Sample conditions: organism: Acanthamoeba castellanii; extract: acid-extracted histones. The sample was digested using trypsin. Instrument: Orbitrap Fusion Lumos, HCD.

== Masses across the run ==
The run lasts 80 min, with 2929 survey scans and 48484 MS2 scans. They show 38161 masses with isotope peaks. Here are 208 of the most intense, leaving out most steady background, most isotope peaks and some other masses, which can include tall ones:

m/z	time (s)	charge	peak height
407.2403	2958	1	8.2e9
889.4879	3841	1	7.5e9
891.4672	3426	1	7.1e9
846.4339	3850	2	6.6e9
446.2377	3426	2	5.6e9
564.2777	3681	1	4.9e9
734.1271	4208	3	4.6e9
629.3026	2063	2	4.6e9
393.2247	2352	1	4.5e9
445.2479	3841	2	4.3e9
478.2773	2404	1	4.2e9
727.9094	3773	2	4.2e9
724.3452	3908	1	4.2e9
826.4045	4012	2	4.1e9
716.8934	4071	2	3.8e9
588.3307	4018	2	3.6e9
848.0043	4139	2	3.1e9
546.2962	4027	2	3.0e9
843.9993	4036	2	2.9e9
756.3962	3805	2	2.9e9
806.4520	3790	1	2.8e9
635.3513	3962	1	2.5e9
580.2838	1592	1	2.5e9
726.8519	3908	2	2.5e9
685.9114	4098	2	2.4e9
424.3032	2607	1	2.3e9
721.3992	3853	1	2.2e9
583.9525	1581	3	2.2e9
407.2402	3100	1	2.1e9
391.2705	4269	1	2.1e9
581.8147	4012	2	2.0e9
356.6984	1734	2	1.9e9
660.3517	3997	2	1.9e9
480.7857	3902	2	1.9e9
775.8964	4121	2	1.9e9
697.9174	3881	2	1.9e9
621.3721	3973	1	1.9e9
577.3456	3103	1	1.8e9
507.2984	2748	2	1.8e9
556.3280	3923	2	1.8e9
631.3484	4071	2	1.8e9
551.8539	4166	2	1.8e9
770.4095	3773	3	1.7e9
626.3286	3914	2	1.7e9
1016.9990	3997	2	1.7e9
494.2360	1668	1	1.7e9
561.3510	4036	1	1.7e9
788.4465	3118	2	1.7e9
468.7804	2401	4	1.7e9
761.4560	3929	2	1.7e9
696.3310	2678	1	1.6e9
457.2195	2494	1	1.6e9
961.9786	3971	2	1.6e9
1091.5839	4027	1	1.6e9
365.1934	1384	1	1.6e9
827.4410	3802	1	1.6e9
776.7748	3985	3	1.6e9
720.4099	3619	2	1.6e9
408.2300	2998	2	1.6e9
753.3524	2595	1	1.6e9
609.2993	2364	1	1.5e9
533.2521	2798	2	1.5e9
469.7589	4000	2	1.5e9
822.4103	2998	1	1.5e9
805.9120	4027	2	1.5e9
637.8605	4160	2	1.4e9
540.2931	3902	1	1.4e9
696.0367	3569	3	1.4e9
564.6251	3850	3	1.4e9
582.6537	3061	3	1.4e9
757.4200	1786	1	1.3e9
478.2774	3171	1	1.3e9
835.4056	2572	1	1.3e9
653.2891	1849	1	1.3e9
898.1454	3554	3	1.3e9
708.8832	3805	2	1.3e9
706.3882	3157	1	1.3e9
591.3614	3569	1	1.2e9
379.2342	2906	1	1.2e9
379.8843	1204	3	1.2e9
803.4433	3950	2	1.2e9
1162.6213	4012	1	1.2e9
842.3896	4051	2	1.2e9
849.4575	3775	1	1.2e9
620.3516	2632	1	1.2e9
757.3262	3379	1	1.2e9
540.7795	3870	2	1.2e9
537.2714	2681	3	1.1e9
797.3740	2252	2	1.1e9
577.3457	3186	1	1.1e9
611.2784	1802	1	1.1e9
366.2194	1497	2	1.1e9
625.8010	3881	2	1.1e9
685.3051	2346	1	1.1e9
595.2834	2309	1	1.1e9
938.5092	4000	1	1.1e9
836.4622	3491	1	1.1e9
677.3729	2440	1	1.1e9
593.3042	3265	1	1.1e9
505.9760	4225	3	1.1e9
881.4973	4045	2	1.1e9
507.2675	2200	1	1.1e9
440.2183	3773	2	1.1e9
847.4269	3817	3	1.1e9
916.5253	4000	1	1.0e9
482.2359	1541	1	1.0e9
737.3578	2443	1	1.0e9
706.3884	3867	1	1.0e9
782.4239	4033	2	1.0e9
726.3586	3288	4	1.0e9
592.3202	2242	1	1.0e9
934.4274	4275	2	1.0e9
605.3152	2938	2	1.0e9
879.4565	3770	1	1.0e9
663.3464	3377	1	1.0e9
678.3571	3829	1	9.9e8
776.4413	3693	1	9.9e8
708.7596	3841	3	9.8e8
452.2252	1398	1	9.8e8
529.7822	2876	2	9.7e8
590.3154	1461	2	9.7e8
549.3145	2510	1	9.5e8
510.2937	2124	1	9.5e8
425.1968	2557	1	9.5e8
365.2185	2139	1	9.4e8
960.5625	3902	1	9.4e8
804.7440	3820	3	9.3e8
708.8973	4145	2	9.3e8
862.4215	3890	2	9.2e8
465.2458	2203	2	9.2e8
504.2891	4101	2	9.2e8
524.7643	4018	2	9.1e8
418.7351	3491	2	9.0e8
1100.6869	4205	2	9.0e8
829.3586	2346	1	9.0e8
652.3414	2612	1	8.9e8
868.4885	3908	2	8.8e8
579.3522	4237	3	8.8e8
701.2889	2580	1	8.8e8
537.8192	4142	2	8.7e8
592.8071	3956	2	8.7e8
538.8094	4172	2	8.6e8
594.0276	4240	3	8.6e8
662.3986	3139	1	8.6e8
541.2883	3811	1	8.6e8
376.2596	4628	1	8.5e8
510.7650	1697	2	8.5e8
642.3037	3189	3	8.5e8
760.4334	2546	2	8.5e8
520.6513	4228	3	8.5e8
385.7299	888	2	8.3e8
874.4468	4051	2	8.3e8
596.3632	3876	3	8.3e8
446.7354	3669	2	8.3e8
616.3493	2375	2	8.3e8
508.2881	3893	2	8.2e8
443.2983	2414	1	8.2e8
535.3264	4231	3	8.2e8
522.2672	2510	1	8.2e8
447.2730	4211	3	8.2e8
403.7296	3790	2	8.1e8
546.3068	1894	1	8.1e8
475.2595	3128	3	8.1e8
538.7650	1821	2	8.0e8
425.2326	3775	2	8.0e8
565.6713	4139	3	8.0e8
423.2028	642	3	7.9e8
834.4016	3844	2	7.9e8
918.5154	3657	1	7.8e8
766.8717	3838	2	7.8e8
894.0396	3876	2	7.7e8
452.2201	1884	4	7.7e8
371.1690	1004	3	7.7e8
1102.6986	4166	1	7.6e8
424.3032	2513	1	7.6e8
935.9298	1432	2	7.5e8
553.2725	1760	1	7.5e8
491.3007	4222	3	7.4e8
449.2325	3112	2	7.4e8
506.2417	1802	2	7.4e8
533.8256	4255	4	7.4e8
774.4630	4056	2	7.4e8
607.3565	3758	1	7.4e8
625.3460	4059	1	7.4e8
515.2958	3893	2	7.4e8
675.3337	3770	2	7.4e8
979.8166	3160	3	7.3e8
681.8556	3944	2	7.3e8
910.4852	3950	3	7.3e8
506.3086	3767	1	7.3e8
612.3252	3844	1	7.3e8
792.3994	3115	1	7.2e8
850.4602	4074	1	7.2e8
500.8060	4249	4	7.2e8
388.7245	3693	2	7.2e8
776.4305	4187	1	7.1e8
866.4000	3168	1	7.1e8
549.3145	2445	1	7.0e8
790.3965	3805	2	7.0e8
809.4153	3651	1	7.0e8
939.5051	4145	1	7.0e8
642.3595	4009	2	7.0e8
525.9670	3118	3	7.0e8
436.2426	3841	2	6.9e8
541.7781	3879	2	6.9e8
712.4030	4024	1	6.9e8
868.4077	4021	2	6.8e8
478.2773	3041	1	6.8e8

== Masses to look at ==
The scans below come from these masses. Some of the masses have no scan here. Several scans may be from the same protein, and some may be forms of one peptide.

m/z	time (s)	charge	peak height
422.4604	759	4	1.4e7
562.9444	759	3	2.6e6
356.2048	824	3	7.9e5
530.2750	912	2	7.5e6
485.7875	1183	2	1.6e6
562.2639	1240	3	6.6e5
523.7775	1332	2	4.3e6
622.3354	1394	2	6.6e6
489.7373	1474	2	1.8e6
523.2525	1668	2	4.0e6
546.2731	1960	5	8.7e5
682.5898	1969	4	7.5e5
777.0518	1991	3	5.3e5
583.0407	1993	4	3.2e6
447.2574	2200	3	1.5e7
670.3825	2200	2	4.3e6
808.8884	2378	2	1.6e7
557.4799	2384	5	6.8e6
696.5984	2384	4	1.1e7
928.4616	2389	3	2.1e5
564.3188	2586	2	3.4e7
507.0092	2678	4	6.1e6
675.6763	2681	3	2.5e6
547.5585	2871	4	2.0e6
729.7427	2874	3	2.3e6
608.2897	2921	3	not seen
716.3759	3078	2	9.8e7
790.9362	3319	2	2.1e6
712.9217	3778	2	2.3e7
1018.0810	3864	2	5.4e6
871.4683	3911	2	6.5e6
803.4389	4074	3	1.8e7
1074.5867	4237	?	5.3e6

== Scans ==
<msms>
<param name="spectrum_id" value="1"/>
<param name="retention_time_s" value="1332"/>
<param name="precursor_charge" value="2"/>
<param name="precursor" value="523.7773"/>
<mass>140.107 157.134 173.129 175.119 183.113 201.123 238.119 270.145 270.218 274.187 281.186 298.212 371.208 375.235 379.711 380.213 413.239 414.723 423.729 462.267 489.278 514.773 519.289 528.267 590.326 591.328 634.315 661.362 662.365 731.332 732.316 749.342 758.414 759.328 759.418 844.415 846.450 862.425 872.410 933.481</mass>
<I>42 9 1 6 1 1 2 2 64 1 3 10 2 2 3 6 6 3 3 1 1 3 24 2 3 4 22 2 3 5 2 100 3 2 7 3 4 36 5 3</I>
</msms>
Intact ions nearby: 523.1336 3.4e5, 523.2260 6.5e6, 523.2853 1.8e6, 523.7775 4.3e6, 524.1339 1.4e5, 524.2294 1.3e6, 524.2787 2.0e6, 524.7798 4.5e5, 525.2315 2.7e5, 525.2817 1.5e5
Peaks accounted for:
157.134 a1
173.129 TV-28 internal
175.119 y1
183.113 TV-18 internal
201.123 TV internal
270.218 a2
274.187 y2
281.186 b2-17
298.212 b2
375.235 y3
413.239 b3
462.267 y4
514.773 precursor-18^2+
519.289 y5
528.267 b4
634.315 y6
731.332 y7-18
732.316 y7-17
749.342 y7
844.415 y8-18
862.425 y8
Leading candidate: K[+56.0262]LDDGSTVR
ID confidence: fairly high, 85%

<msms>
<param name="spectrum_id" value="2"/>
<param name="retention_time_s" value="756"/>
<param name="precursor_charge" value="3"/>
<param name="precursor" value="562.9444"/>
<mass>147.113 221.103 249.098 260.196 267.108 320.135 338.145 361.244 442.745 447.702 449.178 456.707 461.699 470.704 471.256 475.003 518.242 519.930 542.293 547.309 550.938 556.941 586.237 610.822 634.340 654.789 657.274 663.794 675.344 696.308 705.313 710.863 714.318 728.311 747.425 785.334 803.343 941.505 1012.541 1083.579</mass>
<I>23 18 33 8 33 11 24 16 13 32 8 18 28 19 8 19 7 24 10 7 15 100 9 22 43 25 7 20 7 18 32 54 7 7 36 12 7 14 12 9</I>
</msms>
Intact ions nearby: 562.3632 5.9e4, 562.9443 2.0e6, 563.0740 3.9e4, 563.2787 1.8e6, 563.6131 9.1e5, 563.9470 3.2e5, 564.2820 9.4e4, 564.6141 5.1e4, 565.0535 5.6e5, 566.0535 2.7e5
Peaks accounted for:
147.113 y1
249.098 b2-18
260.196 y2
267.108 b2
320.135 b3-18
338.145 b3
361.244 y3
442.745 y8^2+
449.178 b4-18
461.699 b9-18^2+
470.704 b9^2+
471.256 y9^2+
518.242 b10-18^2+
519.930 y15^3+
542.293 y11^2+
547.309 y5
556.941 precursor-18^3+
586.237 b5-18
610.822 y12^2+
634.340 y6
654.789 b13-18^2+
657.274 b6-18
663.794 b13^2+
675.344 y13^2+
705.313 b14-18^2+
710.863 y14^2+
714.318 b14^2+
728.311 b7-18
747.425 y7
785.334 b8-18
803.343 b8
941.505 y9
1012.541 y10
1083.579 y11
Leading candidate: EHAEHAAGHLSADTIK
ID confidence: high, 99%

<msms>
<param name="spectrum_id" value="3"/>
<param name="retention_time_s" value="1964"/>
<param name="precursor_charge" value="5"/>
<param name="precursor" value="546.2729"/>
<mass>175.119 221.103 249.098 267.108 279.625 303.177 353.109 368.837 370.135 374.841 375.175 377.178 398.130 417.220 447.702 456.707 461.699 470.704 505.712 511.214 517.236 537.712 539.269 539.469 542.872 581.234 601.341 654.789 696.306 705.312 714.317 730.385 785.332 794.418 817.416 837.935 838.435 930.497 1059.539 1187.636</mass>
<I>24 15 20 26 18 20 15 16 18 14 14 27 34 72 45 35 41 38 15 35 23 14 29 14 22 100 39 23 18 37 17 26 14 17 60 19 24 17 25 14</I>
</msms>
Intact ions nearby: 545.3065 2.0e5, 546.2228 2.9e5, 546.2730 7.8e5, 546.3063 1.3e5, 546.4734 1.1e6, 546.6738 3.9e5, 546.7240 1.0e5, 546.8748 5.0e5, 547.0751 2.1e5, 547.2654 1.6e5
Against scan 2, this peptide measures about 1040.52 Da heavier. Recurring here: scan 2's b2, b9^2+ and b14^2+. Shifted by that mass: scan 2's y1 to 1187.636 (y9 here).
Peaks accounted for:
175.119 y1
249.098 b2-18
267.108 b2
303.177 y2
417.220 y3
461.699 b9-18^2+
470.704 b9^2+
542.872 precursor-17^5+
601.341 y4
654.789 b13-18^2+
705.312 b14-18^2+
714.317 b14^2+
730.385 y5
785.332 b8-18
794.418 y13^2+
817.416 y6
837.935 y14^2+
838.435 y14^2+ isotope
930.497 y7
1059.539 y8
1187.636 y9
Leading candidate: EHAEHAAGHLSADTIKEISEK[+56.0262]NQR
ID confidence: fairly high, 90%

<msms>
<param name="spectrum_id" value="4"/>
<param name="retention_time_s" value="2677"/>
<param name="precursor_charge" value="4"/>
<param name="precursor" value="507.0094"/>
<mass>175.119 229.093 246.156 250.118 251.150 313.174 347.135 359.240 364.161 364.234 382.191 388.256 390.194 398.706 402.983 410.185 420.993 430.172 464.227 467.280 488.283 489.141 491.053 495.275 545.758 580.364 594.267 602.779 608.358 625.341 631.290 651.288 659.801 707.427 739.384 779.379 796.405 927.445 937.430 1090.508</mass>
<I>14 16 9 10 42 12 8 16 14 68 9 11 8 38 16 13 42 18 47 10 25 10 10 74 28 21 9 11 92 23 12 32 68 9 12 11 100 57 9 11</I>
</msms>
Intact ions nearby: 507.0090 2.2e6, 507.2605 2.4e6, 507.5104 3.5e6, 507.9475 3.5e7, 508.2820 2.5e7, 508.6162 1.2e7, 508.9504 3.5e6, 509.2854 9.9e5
Peaks accounted for:
175.119 y1
229.093 GGN internal
246.156 y2
251.150 b2
313.174 y5^2+
359.240 y3
364.234 b3
382.191 HLM internal
390.194 y7-17^2+
398.706 y7^2+
464.227 y8^2+
467.280 a4
488.283 y4
495.275 b4
545.758 y9^2+
580.364 a5
594.267 y10-17^2+
602.779 y10^2+
608.358 b5
625.341 y5
631.290 y11^2+
651.288 y12-17^2+
659.801 y12^2+
707.427 b6
739.384 y6
779.379 y7-17
796.405 y7
927.445 y8
1090.508 y9
Leading candidate: IHLMLVGGNYMGNHELAR
ID confidence: high, 99%

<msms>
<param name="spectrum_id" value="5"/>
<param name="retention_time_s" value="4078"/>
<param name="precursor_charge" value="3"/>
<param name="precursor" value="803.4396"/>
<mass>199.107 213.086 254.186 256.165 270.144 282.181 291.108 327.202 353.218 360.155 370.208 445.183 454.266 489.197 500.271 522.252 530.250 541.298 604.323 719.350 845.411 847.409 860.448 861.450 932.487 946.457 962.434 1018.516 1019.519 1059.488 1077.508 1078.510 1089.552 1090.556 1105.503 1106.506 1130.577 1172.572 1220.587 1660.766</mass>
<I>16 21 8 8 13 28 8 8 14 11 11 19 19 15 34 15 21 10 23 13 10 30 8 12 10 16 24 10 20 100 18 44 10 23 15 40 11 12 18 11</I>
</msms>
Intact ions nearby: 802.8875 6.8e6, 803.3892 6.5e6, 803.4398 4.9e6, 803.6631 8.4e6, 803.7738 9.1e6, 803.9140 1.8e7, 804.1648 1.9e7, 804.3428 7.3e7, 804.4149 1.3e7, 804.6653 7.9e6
Peaks accounted for:
500.271 b5
845.411 y8
946.457 y9
1130.577 y10
Leading candidate: LGTDLPAALEK[+56.0262]LK[+56.0262]TSVEGNSPR
ID confidence: very low, 30%

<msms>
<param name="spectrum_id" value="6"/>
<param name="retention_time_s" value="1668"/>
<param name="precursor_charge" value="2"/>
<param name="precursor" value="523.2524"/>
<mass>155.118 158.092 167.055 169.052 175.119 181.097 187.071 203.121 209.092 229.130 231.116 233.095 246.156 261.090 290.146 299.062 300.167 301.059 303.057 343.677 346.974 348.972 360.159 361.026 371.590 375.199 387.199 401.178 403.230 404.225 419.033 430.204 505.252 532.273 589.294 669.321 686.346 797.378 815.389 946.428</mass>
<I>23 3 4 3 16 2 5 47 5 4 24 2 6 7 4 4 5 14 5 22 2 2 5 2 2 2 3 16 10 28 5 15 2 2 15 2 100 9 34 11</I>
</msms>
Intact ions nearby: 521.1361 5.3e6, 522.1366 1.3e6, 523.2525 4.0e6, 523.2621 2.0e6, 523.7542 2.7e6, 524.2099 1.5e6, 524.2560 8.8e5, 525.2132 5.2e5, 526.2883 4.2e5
Peaks accounted for:
158.092 y1-17
175.119 y1
187.071 GE internal
203.121 a2
231.116 b2
233.095 ME-28 internal
261.090 ME internal
290.146 y2
343.677 y6^2+
360.159 b3
403.230 y3
532.273 y4
589.294 y5
669.321 y6-17
686.346 y6
797.378 y7-18
815.389 y7
946.428 y8
Leading candidate: VMEPGELDR
ID confidence: high, 99%

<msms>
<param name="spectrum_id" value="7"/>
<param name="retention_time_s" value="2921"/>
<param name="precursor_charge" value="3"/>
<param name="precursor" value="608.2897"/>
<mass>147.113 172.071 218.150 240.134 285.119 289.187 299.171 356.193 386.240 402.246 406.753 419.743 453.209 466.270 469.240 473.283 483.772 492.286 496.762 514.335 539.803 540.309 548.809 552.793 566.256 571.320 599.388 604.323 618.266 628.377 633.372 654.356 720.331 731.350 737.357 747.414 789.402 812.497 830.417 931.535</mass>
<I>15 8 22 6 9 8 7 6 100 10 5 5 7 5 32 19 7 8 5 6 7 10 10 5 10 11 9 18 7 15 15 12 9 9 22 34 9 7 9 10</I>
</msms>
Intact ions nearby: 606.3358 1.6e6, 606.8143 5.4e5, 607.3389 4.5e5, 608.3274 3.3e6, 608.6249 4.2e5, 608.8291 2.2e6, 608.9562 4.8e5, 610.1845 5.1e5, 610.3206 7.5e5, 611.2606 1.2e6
Peaks accounted for:
402.246 y4
473.283 y5
604.323 y6
618.266 b5
731.350 b6
789.402 y8
Leading candidate: AHDFFLSDTGQMAAVGR
ID confidence: fairly high, 90%

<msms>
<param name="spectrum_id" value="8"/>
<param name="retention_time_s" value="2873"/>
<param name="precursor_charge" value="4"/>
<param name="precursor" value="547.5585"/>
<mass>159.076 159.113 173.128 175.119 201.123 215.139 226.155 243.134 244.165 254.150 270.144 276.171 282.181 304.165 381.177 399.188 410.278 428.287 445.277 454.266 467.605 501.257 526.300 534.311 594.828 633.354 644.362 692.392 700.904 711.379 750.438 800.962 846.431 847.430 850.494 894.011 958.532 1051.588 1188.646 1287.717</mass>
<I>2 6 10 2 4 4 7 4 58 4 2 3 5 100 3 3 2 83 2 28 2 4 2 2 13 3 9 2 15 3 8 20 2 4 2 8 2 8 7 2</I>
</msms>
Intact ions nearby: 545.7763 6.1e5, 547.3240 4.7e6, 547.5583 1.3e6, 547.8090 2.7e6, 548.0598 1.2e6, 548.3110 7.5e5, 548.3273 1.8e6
Peaks accounted for:
159.076 b2
201.123 y2-17
244.165 a3
254.150 b3-18
445.277 y4
467.605 y12^3+
526.300 y9^2+
534.311 y14^3+
594.828 y10^2+
644.362 y11^2+
692.392 y12-17^2+
700.904 y12^2+
711.379 y6
750.438 y13^2+
800.962 y14^2+
850.494 y15^2+
894.011 y16^2+
958.532 y17^2+
1051.588 y9
1188.646 y10
1287.717 y11
Leading candidate: ASLESVTVIVHGK[+56.0262]VHENLAK
ID confidence: fairly high, 85%

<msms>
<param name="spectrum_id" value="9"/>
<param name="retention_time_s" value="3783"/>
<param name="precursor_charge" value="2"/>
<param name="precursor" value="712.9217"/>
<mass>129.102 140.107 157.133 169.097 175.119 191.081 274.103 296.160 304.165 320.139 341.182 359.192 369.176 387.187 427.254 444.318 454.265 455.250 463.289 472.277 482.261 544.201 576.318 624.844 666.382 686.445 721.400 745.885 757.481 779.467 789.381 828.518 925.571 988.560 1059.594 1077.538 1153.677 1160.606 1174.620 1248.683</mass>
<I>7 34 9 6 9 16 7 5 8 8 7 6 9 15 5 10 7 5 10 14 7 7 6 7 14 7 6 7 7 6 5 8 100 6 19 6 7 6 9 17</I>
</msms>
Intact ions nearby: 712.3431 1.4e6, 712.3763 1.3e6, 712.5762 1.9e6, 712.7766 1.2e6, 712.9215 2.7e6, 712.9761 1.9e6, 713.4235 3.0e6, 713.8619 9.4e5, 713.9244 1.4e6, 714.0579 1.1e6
Peaks accounted for:
129.102 y1-18
169.097 PA internal
274.103 GTD internal
359.192 a4
369.176 b4-18
387.187 b4
427.254 LEK[+56.0262] internal
444.318 y3
463.289 y8^2+
482.261 b5-18
666.382 PAALEK[+56.0262] internal
686.445 y5
757.481 y6
828.518 y7
925.571 y8
1153.677 y10
Leading candidate: LGTDLPAALEK[+56.0262]LK
ID confidence: fairly high, 85%

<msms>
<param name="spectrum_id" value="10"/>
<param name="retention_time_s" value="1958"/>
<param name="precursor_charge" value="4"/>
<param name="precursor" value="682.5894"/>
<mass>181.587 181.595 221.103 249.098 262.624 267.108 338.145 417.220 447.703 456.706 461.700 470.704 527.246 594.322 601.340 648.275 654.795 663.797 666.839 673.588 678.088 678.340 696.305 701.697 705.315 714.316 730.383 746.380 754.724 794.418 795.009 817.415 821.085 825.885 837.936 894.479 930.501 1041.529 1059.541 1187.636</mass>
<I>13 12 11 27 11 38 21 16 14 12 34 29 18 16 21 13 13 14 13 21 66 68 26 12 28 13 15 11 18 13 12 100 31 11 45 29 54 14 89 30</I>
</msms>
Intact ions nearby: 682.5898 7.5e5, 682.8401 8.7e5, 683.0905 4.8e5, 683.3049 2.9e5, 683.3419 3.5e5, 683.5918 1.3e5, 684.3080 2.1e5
The same neutral mass as scan 3, at another charge and at about the same time. The peaks in common include that scan's y4, y5, y6, y7, y8, y9, y13^2+ and y14^2+.
Peaks accounted for:
249.098 b2-18
267.108 b2
338.145 b3
417.220 y3
461.700 b9-18^2+
470.704 b9^2+
527.246 b10^2+
594.322 y9^2+
601.340 y4
663.797 b13^2+
678.088 precursor-18^4+
678.340 precursor-17^4+
705.315 b14-18^2+
714.316 b14^2+
730.383 y5
794.418 y13^2+
817.415 y6
821.085 y22^3+
837.936 y14^2+
894.479 y15^2+
930.501 y7
1041.529 y8-18
1059.541 y8
1187.636 y9
Leading candidate: EHAEHAAGHLSADTIKEISEK[+56.0262]NQR
ID confidence: fairly high, 90%

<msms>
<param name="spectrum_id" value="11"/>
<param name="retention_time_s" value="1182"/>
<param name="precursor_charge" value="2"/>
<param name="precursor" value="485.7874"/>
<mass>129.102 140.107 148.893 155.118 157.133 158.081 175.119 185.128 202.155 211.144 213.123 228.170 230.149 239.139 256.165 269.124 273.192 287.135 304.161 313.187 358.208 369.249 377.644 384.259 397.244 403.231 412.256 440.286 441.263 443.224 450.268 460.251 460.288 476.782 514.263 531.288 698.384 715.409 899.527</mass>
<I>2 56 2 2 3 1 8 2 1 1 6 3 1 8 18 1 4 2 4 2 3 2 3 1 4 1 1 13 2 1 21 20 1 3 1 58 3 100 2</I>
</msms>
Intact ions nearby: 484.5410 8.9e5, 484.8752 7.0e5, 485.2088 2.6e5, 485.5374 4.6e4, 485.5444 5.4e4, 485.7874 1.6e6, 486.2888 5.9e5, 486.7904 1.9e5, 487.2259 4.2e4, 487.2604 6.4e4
Peaks accounted for:
175.119 y1
228.170 a2
239.139 b2-17
256.165 b2
287.135 y2-17
304.161 y2
313.187 K[+56.0262]AG internal
358.208 y6^2+
369.249 K[+56.0262]K[+56.0262] internal
403.231 y3
412.256 K[+56.0262]AGV internal
440.286 b3
441.263 y7-18^2+
443.224 y4-17
450.268 y7^2+
460.251 y4
476.782 precursor-18^2+
514.263 y5-17
531.288 y5
698.384 y6-17
715.409 y6
899.527 y7
Leading candidate: AK[+56.0262]K[+56.0262]AGVER
ID confidence: fairly high, 90%

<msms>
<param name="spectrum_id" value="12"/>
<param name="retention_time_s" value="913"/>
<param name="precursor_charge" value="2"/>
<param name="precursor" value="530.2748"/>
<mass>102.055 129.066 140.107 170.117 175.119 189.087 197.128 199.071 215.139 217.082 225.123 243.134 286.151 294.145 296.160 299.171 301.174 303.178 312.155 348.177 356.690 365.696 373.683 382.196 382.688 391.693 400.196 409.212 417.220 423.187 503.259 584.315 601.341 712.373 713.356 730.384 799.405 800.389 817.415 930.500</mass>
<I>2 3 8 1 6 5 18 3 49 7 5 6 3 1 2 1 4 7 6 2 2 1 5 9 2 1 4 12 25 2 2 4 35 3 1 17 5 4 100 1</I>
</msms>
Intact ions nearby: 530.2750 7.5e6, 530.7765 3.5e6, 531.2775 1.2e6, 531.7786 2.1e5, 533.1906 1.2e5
Compared with scan 3, this peptide measures about 1667.79 Da lighter. Shared peaks include scan 3's y1, y2, y3, y4, y5, y6 and y7.
Peaks accounted for:
102.055 a1
175.119 y1
189.087 SE-28 internal
199.071 SE-18 internal
215.139 a2
217.082 SE internal
225.123 b2-18
243.134 b2
286.151 y2-17
299.171 K[+56.0262]N internal
301.174 y4^2+
303.178 y2
312.155 b3-18
356.690 y5-18^2+
365.696 y5^2+
400.196 y3-17
409.212 y6^2+
417.220 y3
584.315 y4-17
601.341 y4
712.373 y5-18
713.356 y5-17
730.384 y5
799.405 y6-18
800.389 y6-17
817.415 y6
930.500 y7
Leading candidate: EISEK[+56.0262]NQR
ID confidence: fairly high, 90%

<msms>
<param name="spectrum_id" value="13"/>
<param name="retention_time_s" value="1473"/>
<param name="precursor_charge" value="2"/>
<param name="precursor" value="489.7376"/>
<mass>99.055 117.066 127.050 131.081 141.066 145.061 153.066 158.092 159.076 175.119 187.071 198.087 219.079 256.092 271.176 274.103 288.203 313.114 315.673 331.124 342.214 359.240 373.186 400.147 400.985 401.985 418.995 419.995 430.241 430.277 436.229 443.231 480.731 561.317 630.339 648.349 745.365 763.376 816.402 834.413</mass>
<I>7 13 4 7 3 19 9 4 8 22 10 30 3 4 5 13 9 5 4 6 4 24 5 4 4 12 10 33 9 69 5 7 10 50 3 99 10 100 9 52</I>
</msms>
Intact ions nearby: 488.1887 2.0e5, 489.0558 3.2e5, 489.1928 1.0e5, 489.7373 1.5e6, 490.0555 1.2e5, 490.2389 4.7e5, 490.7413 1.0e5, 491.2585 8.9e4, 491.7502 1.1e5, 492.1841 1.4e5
Peaks accounted for:
117.066 a2
127.050 b2-18
131.081 SA-28 internal
141.066 SA-18 internal
145.061 b2
158.092 y1-17
159.076 SA internal
175.119 y1
187.071 AD internal
198.087 b3-18
219.079 SM internal
256.092 SAD-18 internal
271.176 y2-17
274.103 SAD internal
288.203 y2
313.114 b4-18
315.673 y6-18^2+
331.124 b4
342.214 y3-17
359.240 y3
373.186 y7-18^2+
400.147 b5-18
430.277 y4
480.731 precursor-18^2+
561.317 y5
630.339 y6-18
648.349 y6
745.365 y7-18
763.376 y7
816.402 y8-18
834.413 y8
Leading candidate: GSADSMAALR
ID confidence: high, 99%

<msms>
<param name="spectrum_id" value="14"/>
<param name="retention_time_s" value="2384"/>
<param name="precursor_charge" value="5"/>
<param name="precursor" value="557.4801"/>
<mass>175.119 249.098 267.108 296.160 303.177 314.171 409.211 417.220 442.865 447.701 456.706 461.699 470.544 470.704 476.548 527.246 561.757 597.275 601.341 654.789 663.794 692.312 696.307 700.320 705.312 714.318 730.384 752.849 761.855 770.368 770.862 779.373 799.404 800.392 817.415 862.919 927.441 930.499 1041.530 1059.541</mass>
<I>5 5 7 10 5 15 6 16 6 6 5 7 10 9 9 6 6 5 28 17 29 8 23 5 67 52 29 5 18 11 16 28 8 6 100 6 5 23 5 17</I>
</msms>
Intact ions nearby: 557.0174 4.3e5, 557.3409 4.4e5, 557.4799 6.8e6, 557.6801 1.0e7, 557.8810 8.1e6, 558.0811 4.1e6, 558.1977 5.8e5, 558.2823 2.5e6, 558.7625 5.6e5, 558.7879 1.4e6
Relative to scan 10, the neutral mass is about 56.04 Da heavier. Shared peaks include scan 10's b13^2+, b14^2+, y3, y4, y5, y6, y7 and y8.
Peaks accounted for:
175.119 y1
249.098 b2-18
267.108 b2
296.160 K[+56.0262]E-18 internal
303.177 y2
314.171 K[+56.0262]E internal
409.211 y6^2+
417.220 y3
442.865 b13^3+
461.699 b9-18^2+
470.704 b9^2+
476.548 b14^3+
527.246 b10^2+
561.757 b11-18^2+
597.275 b12-18^2+
601.341 y4
654.789 b13-18^2+
663.794 b13^2+
705.312 b14-18^2+
714.318 b14^2+
730.384 y5
761.855 b15-18^2+
770.862 b15^2+
799.404 y6-18
800.392 y6-17
817.415 y6
862.919 b16^2+
927.441 b17^2+
930.499 y7
1041.530 y8-18
1059.541 y8
Leading candidate: EHAEHAAGHLSADTIK[+56.0262]EISEK[+56.0262]NQR
ID confidence: fairly high, 90%

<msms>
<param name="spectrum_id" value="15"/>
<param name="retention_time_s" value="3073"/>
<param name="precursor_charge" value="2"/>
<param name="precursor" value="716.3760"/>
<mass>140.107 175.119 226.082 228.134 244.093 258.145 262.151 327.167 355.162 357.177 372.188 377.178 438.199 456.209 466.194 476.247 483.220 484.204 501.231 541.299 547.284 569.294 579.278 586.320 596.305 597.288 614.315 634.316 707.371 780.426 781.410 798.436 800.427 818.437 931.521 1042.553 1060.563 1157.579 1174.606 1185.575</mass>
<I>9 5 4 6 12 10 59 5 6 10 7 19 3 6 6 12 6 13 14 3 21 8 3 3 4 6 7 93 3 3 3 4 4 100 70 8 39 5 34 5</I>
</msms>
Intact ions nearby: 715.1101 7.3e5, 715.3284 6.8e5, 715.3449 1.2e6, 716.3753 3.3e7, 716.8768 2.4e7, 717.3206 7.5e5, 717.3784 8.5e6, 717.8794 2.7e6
Peaks accounted for:
175.119 y1
226.082 NE-18 internal
228.134 LN internal
244.093 NE internal
258.145 b3
262.151 y2
355.162 b4-17
357.177 LNE internal
372.188 b4
377.178 y3
476.247 y4
483.220 b5-18
484.204 b5-17
501.231 b5
541.299 NELK[+56.0262] internal
547.284 y5
586.320 a6
596.305 b6-18
597.288 b6-17
614.315 b6
634.316 y6
707.371 precursor-18^2+
780.426 b7-18
781.410 b7-17
798.436 b7
800.427 y7-18
818.437 y7
931.521 y8
1042.553 y9-18
1060.563 y9
1157.579 y10-17
1174.606 y10
Leading candidate: SGLNELK[+56.0262]SAVDSR
ID confidence: fairly high, 90%

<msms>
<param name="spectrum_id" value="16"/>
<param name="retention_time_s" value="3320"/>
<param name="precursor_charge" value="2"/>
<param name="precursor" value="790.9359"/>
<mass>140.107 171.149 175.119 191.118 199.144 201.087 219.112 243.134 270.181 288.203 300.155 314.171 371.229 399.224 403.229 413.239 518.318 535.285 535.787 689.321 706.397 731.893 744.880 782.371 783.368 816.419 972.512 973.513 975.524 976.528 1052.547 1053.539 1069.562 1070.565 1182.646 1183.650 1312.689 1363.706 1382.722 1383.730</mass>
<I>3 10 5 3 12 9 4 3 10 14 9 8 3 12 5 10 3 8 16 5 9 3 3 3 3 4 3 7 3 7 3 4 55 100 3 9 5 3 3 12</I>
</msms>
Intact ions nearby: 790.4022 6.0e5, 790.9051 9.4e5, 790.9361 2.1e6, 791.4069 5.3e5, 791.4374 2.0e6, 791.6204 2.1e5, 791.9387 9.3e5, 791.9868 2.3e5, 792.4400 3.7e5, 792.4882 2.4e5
Peaks accounted for:
171.149 a2
175.119 y1
199.144 b2
270.181 b3
288.203 y2
300.155 VAE internal
314.171 AEL internal
371.229 a4
399.224 b4
403.229 y3
413.239 VAEL internal
535.285 y9^2+
816.419 y6
972.512 y8
1069.562 y9
1182.646 y10
1382.722 y12
Leading candidate: VVAELPGVNK[+56.0262]DDLR
ID confidence: fairly high, 90%

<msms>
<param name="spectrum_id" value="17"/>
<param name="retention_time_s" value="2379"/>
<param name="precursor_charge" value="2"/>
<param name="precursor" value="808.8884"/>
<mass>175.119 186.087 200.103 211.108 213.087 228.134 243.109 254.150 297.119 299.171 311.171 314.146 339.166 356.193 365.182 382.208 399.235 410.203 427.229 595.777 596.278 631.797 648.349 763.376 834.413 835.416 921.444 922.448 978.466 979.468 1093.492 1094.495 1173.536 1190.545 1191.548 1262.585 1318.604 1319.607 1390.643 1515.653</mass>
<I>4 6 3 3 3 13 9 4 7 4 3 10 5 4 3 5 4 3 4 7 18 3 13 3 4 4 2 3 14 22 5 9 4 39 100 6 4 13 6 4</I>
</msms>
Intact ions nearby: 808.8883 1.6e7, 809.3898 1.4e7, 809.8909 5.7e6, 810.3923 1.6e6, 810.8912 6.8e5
Against scan 13, the neutral mass is about 638.30 Da heavier. The peaks in common include that scan's y1, y6, y7 and y8.
Peaks accounted for:
175.119 y1
200.103 AGA internal
211.108 b2-17
228.134 b2
243.109 NAG internal
299.171 b3
314.146 NAGA internal
339.166 b4-17
356.193 b4
399.235 a5
410.203 b5-17
427.229 b5
595.777 y12^2+
648.349 y6
763.376 y7
834.413 y8
835.416 y8 isotope
921.444 y9
978.466 y10
1093.492 y11
1190.545 y12
1318.604 y14
Leading candidate: LNAGAPDGSADSMAALR
ID confidence: high, 99%

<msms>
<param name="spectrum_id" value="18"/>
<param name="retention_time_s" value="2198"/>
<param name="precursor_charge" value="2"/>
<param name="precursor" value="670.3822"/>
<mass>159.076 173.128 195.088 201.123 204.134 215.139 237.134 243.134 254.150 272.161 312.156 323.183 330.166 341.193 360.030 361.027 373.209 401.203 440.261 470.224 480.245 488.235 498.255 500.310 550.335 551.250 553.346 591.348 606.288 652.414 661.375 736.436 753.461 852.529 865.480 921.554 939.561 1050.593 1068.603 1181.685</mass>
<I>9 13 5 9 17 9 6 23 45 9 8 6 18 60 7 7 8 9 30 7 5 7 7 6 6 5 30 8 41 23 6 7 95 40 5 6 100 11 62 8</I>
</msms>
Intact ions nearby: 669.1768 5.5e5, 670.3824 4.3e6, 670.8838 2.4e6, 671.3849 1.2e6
Against scan 8, this peptide measures about 847.46 Da lighter. Recurring here: scan 8's b2. Shifted by that mass: that scan's y9 to 204.134 (y2 here), y10 to 341.193 (y3 here), y11 to 440.261 (y4 here).
Peaks accounted for:
159.076 b2
173.128 SL-28 internal
195.088 HG internal
201.123 SL internal
204.134 y2
215.139 LE-28 internal
237.134 VH internal
243.134 LE internal
254.150 b3-18
272.161 b3
312.156 SLE-18 internal
323.183 y3-18
330.166 SLE internal
341.193 y3
373.209 a4
401.203 b4
440.261 y4
470.224 b5-18
488.235 b5
553.346 y5
591.348 y11^2+
652.414 y6
661.375 precursor-18^2+
736.436 y7-17
753.461 y7
852.529 y8
921.554 y9-18
939.561 y9
1050.593 y10-18
1068.603 y10
1181.685 y11
Leading candidate: ASLESVTVIVHGK
ID confidence: high, 99%

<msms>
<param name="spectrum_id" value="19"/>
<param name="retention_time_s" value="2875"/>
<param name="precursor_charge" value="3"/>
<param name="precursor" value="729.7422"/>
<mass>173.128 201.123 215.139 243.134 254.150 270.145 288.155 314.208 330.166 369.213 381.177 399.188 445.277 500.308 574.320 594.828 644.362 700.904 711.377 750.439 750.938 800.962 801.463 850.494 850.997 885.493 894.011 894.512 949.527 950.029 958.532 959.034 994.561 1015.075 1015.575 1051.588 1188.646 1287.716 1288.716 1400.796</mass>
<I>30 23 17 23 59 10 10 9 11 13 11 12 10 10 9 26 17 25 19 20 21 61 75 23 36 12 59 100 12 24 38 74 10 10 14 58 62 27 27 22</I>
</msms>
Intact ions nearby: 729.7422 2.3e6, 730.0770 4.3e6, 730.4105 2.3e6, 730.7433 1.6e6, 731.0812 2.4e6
The same neutral mass as scan 8, in a different charge state and at about the same time. The peaks in common include that scan's y11, y11^2+, y12^2+, y13^2+, y14^2+, y15^2+, y16^2+ and y17^2+.
Peaks accounted for:
201.123 y2-17
215.139 LE-28 internal
243.134 LE internal
254.150 b3-18
270.145 SVT-18 internal
288.155 SVT internal
314.208 y3-17
330.166 SLE internal
445.277 y4
574.320 y5
594.828 y10^2+
644.362 y11^2+
700.904 y12^2+
711.377 y6
750.439 y13^2+
750.938 y13^2+ isotope
800.962 y14^2+
801.463 y14^2+ isotope
850.494 y15^2+
850.997 y15^2+ isotope
885.493 y16-17^2+
894.011 y16^2+
894.512 y16^2+ isotope
949.527 y17-18^2+
950.029 y17-17^2+
958.532 y17^2+
959.034 y17^2+ isotope
994.561 y8
1015.075 y18^2+
1015.575 y18^2+ isotope
1051.588 y9
1188.646 y10
1287.716 y11
1288.716 y11 isotope
1400.796 y12
Leading candidate: ASLESVTVIVHGK[+56.0262]VHENLAK
ID confidence: fairly high, 85%

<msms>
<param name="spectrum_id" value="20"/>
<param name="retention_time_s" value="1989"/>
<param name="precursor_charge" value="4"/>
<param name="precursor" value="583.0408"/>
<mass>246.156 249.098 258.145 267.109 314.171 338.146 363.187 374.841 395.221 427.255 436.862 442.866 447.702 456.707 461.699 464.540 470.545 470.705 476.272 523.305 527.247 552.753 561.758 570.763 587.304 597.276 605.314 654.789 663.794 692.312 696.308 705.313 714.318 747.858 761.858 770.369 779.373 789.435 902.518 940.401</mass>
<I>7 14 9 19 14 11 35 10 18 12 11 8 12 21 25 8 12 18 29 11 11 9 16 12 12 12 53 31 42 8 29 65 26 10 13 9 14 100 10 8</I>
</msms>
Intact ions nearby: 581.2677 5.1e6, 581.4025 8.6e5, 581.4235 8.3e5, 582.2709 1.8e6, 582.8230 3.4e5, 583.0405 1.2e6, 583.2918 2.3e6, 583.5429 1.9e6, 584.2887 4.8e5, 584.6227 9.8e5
Relative to scan 3, this peptide measures about 398.19 Da lighter. Recurring here: scan 3's b2, b9^2+ and b14^2+. Moved by the same mass: scan 3's y9 to 789.435 (y6 here).
Peaks accounted for:
249.098 b2-18
258.145 y2-18
267.109 b2
314.171 K[+56.0262]E internal
338.146 b3
363.187 y3
395.221 y6^2+
427.255 IK[+56.0262]E internal
442.866 b13^3+
461.699 b9-18^2+
470.705 b9^2+
476.272 y4
527.247 b10^2+
561.758 b11-18^2+
570.763 b11^2+
587.304 y5-18
597.276 b12-18^2+
605.314 y5
654.789 b13-18^2+
663.794 b13^2+
705.313 b14-18^2+
714.318 b14^2+
761.858 b15-18^2+
789.435 y6
902.518 y7
940.401 b9
Leading candidate: EHAEHAAGHLSADTIK[+56.0262]EISEK
ID confidence: fairly high, 90%

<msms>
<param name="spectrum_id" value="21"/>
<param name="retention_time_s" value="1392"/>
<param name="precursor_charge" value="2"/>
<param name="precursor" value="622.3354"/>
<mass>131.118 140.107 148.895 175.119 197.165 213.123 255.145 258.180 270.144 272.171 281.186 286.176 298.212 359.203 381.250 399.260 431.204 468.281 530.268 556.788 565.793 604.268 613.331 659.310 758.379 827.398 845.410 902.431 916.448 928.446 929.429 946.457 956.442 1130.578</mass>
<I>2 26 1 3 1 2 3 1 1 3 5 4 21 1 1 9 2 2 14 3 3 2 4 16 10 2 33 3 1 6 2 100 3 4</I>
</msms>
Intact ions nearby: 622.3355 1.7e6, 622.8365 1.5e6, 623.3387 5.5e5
Peaks accounted for:
175.119 y1
255.145 y2-17
258.180 K[+56.0262]T-28 internal
272.171 y2
281.186 b2-17
286.176 K[+56.0262]T internal
298.212 b2
359.203 y3
381.250 b3-18
399.260 b3
468.281 b4-18
530.268 y5
556.788 y10-18^2+
565.793 y10^2+
613.331 precursor-18^2+
659.310 y6
758.379 y7
827.398 y8-18
845.410 y8
928.446 y9-18
929.429 y9-17
946.457 y9
1130.578 y10
Leading candidate: LK[+56.0262]TSVEGNSPR
ID confidence: fairly high, 90%

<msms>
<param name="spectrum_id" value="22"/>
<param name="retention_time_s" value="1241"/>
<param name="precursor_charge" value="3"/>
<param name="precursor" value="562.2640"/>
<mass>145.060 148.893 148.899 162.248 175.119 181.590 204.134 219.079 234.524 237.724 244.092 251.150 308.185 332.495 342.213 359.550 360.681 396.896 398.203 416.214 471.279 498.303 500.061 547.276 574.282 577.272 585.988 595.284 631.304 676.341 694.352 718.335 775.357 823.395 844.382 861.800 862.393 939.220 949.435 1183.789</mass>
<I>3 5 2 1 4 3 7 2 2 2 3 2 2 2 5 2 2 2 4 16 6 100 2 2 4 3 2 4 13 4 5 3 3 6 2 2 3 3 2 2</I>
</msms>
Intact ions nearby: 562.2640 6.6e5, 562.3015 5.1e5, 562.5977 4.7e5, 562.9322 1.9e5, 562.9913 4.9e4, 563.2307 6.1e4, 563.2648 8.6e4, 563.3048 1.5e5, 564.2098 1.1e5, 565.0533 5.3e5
Peaks accounted for:
145.060 a2
204.134 y2
244.092 b3
398.203 y4-18
416.214 y4
577.272 b6-18
595.284 b6
631.304 y7
676.341 b7-18
694.352 b7
718.335 y8
775.357 y9
823.395 b8
844.382 y10-18
862.393 y10
949.435 b10-18
Leading candidate: DGALHTVESGSSGAPDGK
ID confidence: low, 60%
Competing matches: DGALHTVESGSGGTPDGK - very low, 30%

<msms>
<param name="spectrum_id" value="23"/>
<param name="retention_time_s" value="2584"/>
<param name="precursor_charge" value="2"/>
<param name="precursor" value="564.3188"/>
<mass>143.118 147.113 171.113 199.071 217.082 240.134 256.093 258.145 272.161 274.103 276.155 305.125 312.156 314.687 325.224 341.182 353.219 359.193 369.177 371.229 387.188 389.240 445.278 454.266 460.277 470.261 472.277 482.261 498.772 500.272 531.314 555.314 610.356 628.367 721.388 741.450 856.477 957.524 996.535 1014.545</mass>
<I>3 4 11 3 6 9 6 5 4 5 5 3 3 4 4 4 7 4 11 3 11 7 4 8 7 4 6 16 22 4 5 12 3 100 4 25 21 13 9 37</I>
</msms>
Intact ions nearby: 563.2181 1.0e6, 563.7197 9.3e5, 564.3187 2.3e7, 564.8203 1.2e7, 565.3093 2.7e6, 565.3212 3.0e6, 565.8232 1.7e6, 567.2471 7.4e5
Relative to scan 9, the neutral mass is about 297.21 Da lighter. The peaks in common include scan 9's b4. Shifted by that mass: that scan's y3 to 147.113 (y1 here), y5 to 389.240 (y3 here), y6 to 460.277 (y4 here), y7 to 531.314 (y5 here), y8 to 628.367 (y6 here).
Peaks accounted for:
143.118 a2
147.113 y1
171.113 b2
199.071 TD-18 internal
217.082 TD internal
240.134 PAA internal
256.093 GTD-18 internal
258.145 y2-18
272.161 b3
274.103 GTD internal
276.155 y2
314.687 y6^2+
353.219 LPAA internal
359.193 a4
369.177 b4-18
371.229 y7^2+
387.188 b4
389.240 y3
460.277 y4
470.261 y9-18^2+
472.277 a5
482.261 b5-18
498.772 y10-18^2+
500.272 b5
531.314 y5
555.314 precursor-18^2+
610.356 y6-18
628.367 y6
721.388 b8-18
741.450 y7
856.477 y8
957.524 y9
996.535 y10-18
1014.545 y10
Leading candidate: LGTDLPAALEK
ID confidence: high, 99%

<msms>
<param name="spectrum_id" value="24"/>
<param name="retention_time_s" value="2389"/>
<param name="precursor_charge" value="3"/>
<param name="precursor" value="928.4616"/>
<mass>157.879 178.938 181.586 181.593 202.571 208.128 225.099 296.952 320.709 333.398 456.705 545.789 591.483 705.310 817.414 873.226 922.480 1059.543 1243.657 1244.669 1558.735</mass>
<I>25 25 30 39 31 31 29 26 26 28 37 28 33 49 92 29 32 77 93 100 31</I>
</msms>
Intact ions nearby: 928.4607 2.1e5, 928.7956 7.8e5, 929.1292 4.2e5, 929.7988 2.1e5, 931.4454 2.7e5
Peaks accounted for:
705.310 b14-18^2+
817.414 y6
922.480 y15^2+
1059.543 y8
1243.657 y9
1244.669 y9 isotope
Leading candidate: EHAEHAAGHLSADTIK[+56.0262]EISEK[+56.0262]NQR
ID confidence: low, 40%

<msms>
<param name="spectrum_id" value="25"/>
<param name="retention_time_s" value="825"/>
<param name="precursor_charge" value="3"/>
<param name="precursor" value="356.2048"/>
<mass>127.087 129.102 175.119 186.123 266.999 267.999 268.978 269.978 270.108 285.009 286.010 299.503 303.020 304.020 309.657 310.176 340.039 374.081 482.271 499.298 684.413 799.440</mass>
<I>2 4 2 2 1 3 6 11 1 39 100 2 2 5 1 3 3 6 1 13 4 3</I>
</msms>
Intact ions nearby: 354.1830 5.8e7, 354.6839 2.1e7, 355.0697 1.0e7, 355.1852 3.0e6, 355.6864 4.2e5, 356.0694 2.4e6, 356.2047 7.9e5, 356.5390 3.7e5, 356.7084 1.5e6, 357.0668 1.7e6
Peaks accounted for:
175.119 y1
299.503 y8^3+
482.271 y4-17
499.298 y4
684.413 y6
799.440 y7
Leading candidate: IGPDGKPQVR
ID confidence: fairly high, 90%

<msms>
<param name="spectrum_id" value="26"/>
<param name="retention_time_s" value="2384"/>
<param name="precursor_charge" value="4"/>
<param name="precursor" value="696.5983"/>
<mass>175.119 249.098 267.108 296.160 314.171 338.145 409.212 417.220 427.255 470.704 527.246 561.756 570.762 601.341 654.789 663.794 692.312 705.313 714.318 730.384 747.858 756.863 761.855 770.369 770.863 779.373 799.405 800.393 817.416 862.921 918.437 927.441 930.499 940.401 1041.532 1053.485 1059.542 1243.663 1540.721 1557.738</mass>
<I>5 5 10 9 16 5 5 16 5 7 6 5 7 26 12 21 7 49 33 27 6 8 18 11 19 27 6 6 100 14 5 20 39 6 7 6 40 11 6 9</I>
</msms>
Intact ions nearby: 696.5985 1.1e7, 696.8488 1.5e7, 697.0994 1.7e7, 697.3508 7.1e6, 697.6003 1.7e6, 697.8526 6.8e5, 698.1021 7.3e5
Same neutral mass as scan 14, at another charge and at about the same time. Shared peaks include scan 14's y1, y3, y4, y5, y6, y6^2+, y7 and y8.
Peaks accounted for:
175.119 y1
249.098 b2-18
267.108 b2
296.160 K[+56.0262]E-18 internal
314.171 K[+56.0262]E internal
338.145 b3
409.212 y6^2+
417.220 y3
427.255 IK[+56.0262]E internal
470.704 b9^2+
527.246 b10^2+
561.756 b11-18^2+
570.762 b11^2+
601.341 y4
654.789 b13-18^2+
663.794 b13^2+
705.313 b14-18^2+
714.318 b14^2+
730.384 y5
761.855 b15-18^2+
770.863 b15^2+
799.405 y6-18
800.393 y6-17
817.416 y6
862.921 b16^2+
918.437 b17-18^2+
927.441 b17^2+
930.499 y7
940.401 b9
1041.532 y8-18
1053.485 b10
1059.542 y8
1243.663 y9
1540.721 b15
Leading candidate: EHAEHAAGHLSADTIK[+56.0262]EISEK[+56.0262]NQR
ID confidence: fairly high, 90%

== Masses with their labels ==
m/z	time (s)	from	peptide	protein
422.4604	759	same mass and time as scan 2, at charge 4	EHAEHAAGHLSADTIK	Uncharacterized protein (A0A060HK41)
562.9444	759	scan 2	EHAEHAAGHLSADTIK	Uncharacterized protein (A0A060HK41)
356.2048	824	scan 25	IGPDGKPQVR	hsp20-4
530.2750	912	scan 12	EISEK[+56.0262]NQR	Uncharacterized protein (A0A060HK41)
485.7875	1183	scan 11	AK[+56.0262]K[+56.0262]AGVER	rpl1p
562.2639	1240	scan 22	DGALHTVESGSSGAPDGK (uncertain)	-
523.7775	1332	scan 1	K[+56.0262]LDDGSTVR	hsp20-4
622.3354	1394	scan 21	LK[+56.0262]TSVEGNSPR	Uncharacterized protein (A0A060HK41)
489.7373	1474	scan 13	GSADSMAALR	Uncharacterized protein (A0A060HK41)
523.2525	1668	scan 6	VMEPGELDR	rpl1p
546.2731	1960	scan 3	EHAEHAAGHLSADTIKEISEK[+56.0262]NQR	Uncharacterized protein (A0A060HK41)
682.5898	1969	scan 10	EHAEHAAGHLSADTIKEISEK[+56.0262]NQR	Uncharacterized protein (A0A060HK41)
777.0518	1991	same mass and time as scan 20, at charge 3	EHAEHAAGHLSADTIK[+56.0262]EISEK	Uncharacterized protein (A0A060HK41)
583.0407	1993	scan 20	EHAEHAAGHLSADTIK[+56.0262]EISEK	Uncharacterized protein (A0A060HK41)
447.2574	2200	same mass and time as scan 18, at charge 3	ASLESVTVIVHGK	Uncharacterized protein (A0A060HK41)
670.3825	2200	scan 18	ASLESVTVIVHGK	Uncharacterized protein (A0A060HK41)
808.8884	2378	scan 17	LNAGAPDGSADSMAALR	Uncharacterized protein (A0A060HK41)
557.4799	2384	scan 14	EHAEHAAGHLSADTIK[+56.0262]EISEK[+56.0262]NQR	Uncharacterized protein (A0A060HK41)
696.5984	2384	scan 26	EHAEHAAGHLSADTIK[+56.0262]EISEK[+56.0262]NQR	Uncharacterized protein (A0A060HK41)
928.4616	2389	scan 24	EHAEHAAGHLSADTIK[+56.0262]EISEK[+56.0262]NQR (only a guess)	Uncharacterized protein (A0A060HK41), if the peptide is right
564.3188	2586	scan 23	LGTDLPAALEK	Uncharacterized protein (A0A060HK41)
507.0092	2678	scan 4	IHLMLVGGNYMGNHELAR	Uncharacterized protein (A0A060HK41)
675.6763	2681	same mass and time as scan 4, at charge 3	IHLMLVGGNYMGNHELAR	Uncharacterized protein (A0A060HK41)
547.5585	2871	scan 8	ASLESVTVIVHGK[+56.0262]VHENLAK	Uncharacterized protein (A0A060HK41)
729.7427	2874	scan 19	ASLESVTVIVHGK[+56.0262]VHENLAK	Uncharacterized protein (A0A060HK41)
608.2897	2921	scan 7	AHDFFLSDTGQMAAVGR	rpl1p
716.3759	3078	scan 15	SGLNELK[+56.0262]SAVDSR	Uncharacterized protein (A0A060HK41)
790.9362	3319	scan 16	VVAELPGVNK[+56.0262]DDLR	hsp20-4
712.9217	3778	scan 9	LGTDLPAALEK[+56.0262]LK	Uncharacterized protein (A0A060HK41)
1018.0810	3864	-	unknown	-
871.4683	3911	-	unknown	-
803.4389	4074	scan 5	LGTDLPAALEK[+56.0262]LK[+56.0262]TSVEGNSPR (only a guess)	Uncharacterized protein (A0A060HK41), if the peptide is right
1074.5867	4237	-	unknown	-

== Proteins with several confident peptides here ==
- Scans 1, 16 and 25: 3 peptides of Heat shock protein Hsp20 (hsp20-4, A0A060HNB5, Nitrososphaera viennensis). These scans cover residues 51-59, 72-81 and 118-131 of its 193 residues.
- Scans 2, 3, 4, 8, 9, 10, 12, 13, 14, 15, 17, 18, 19, 20, 21, 23 and 26: 13 peptides of Uncharacterized protein (NVIE_014250, A0A060HK41, Nitrososphaera viennensis). These scans cover residues 51-114 and 217-266 of its 301 residues. Scans 5 and 24 may belong here too.
- Scans 6, 7 and 11: 3 peptides of Large ribosomal subunit protein uL1 (rpl1p, A0A060HL59, Nitrososphaera viennensis). These scans cover residues 83-99 and 113-129 of its 236 residues.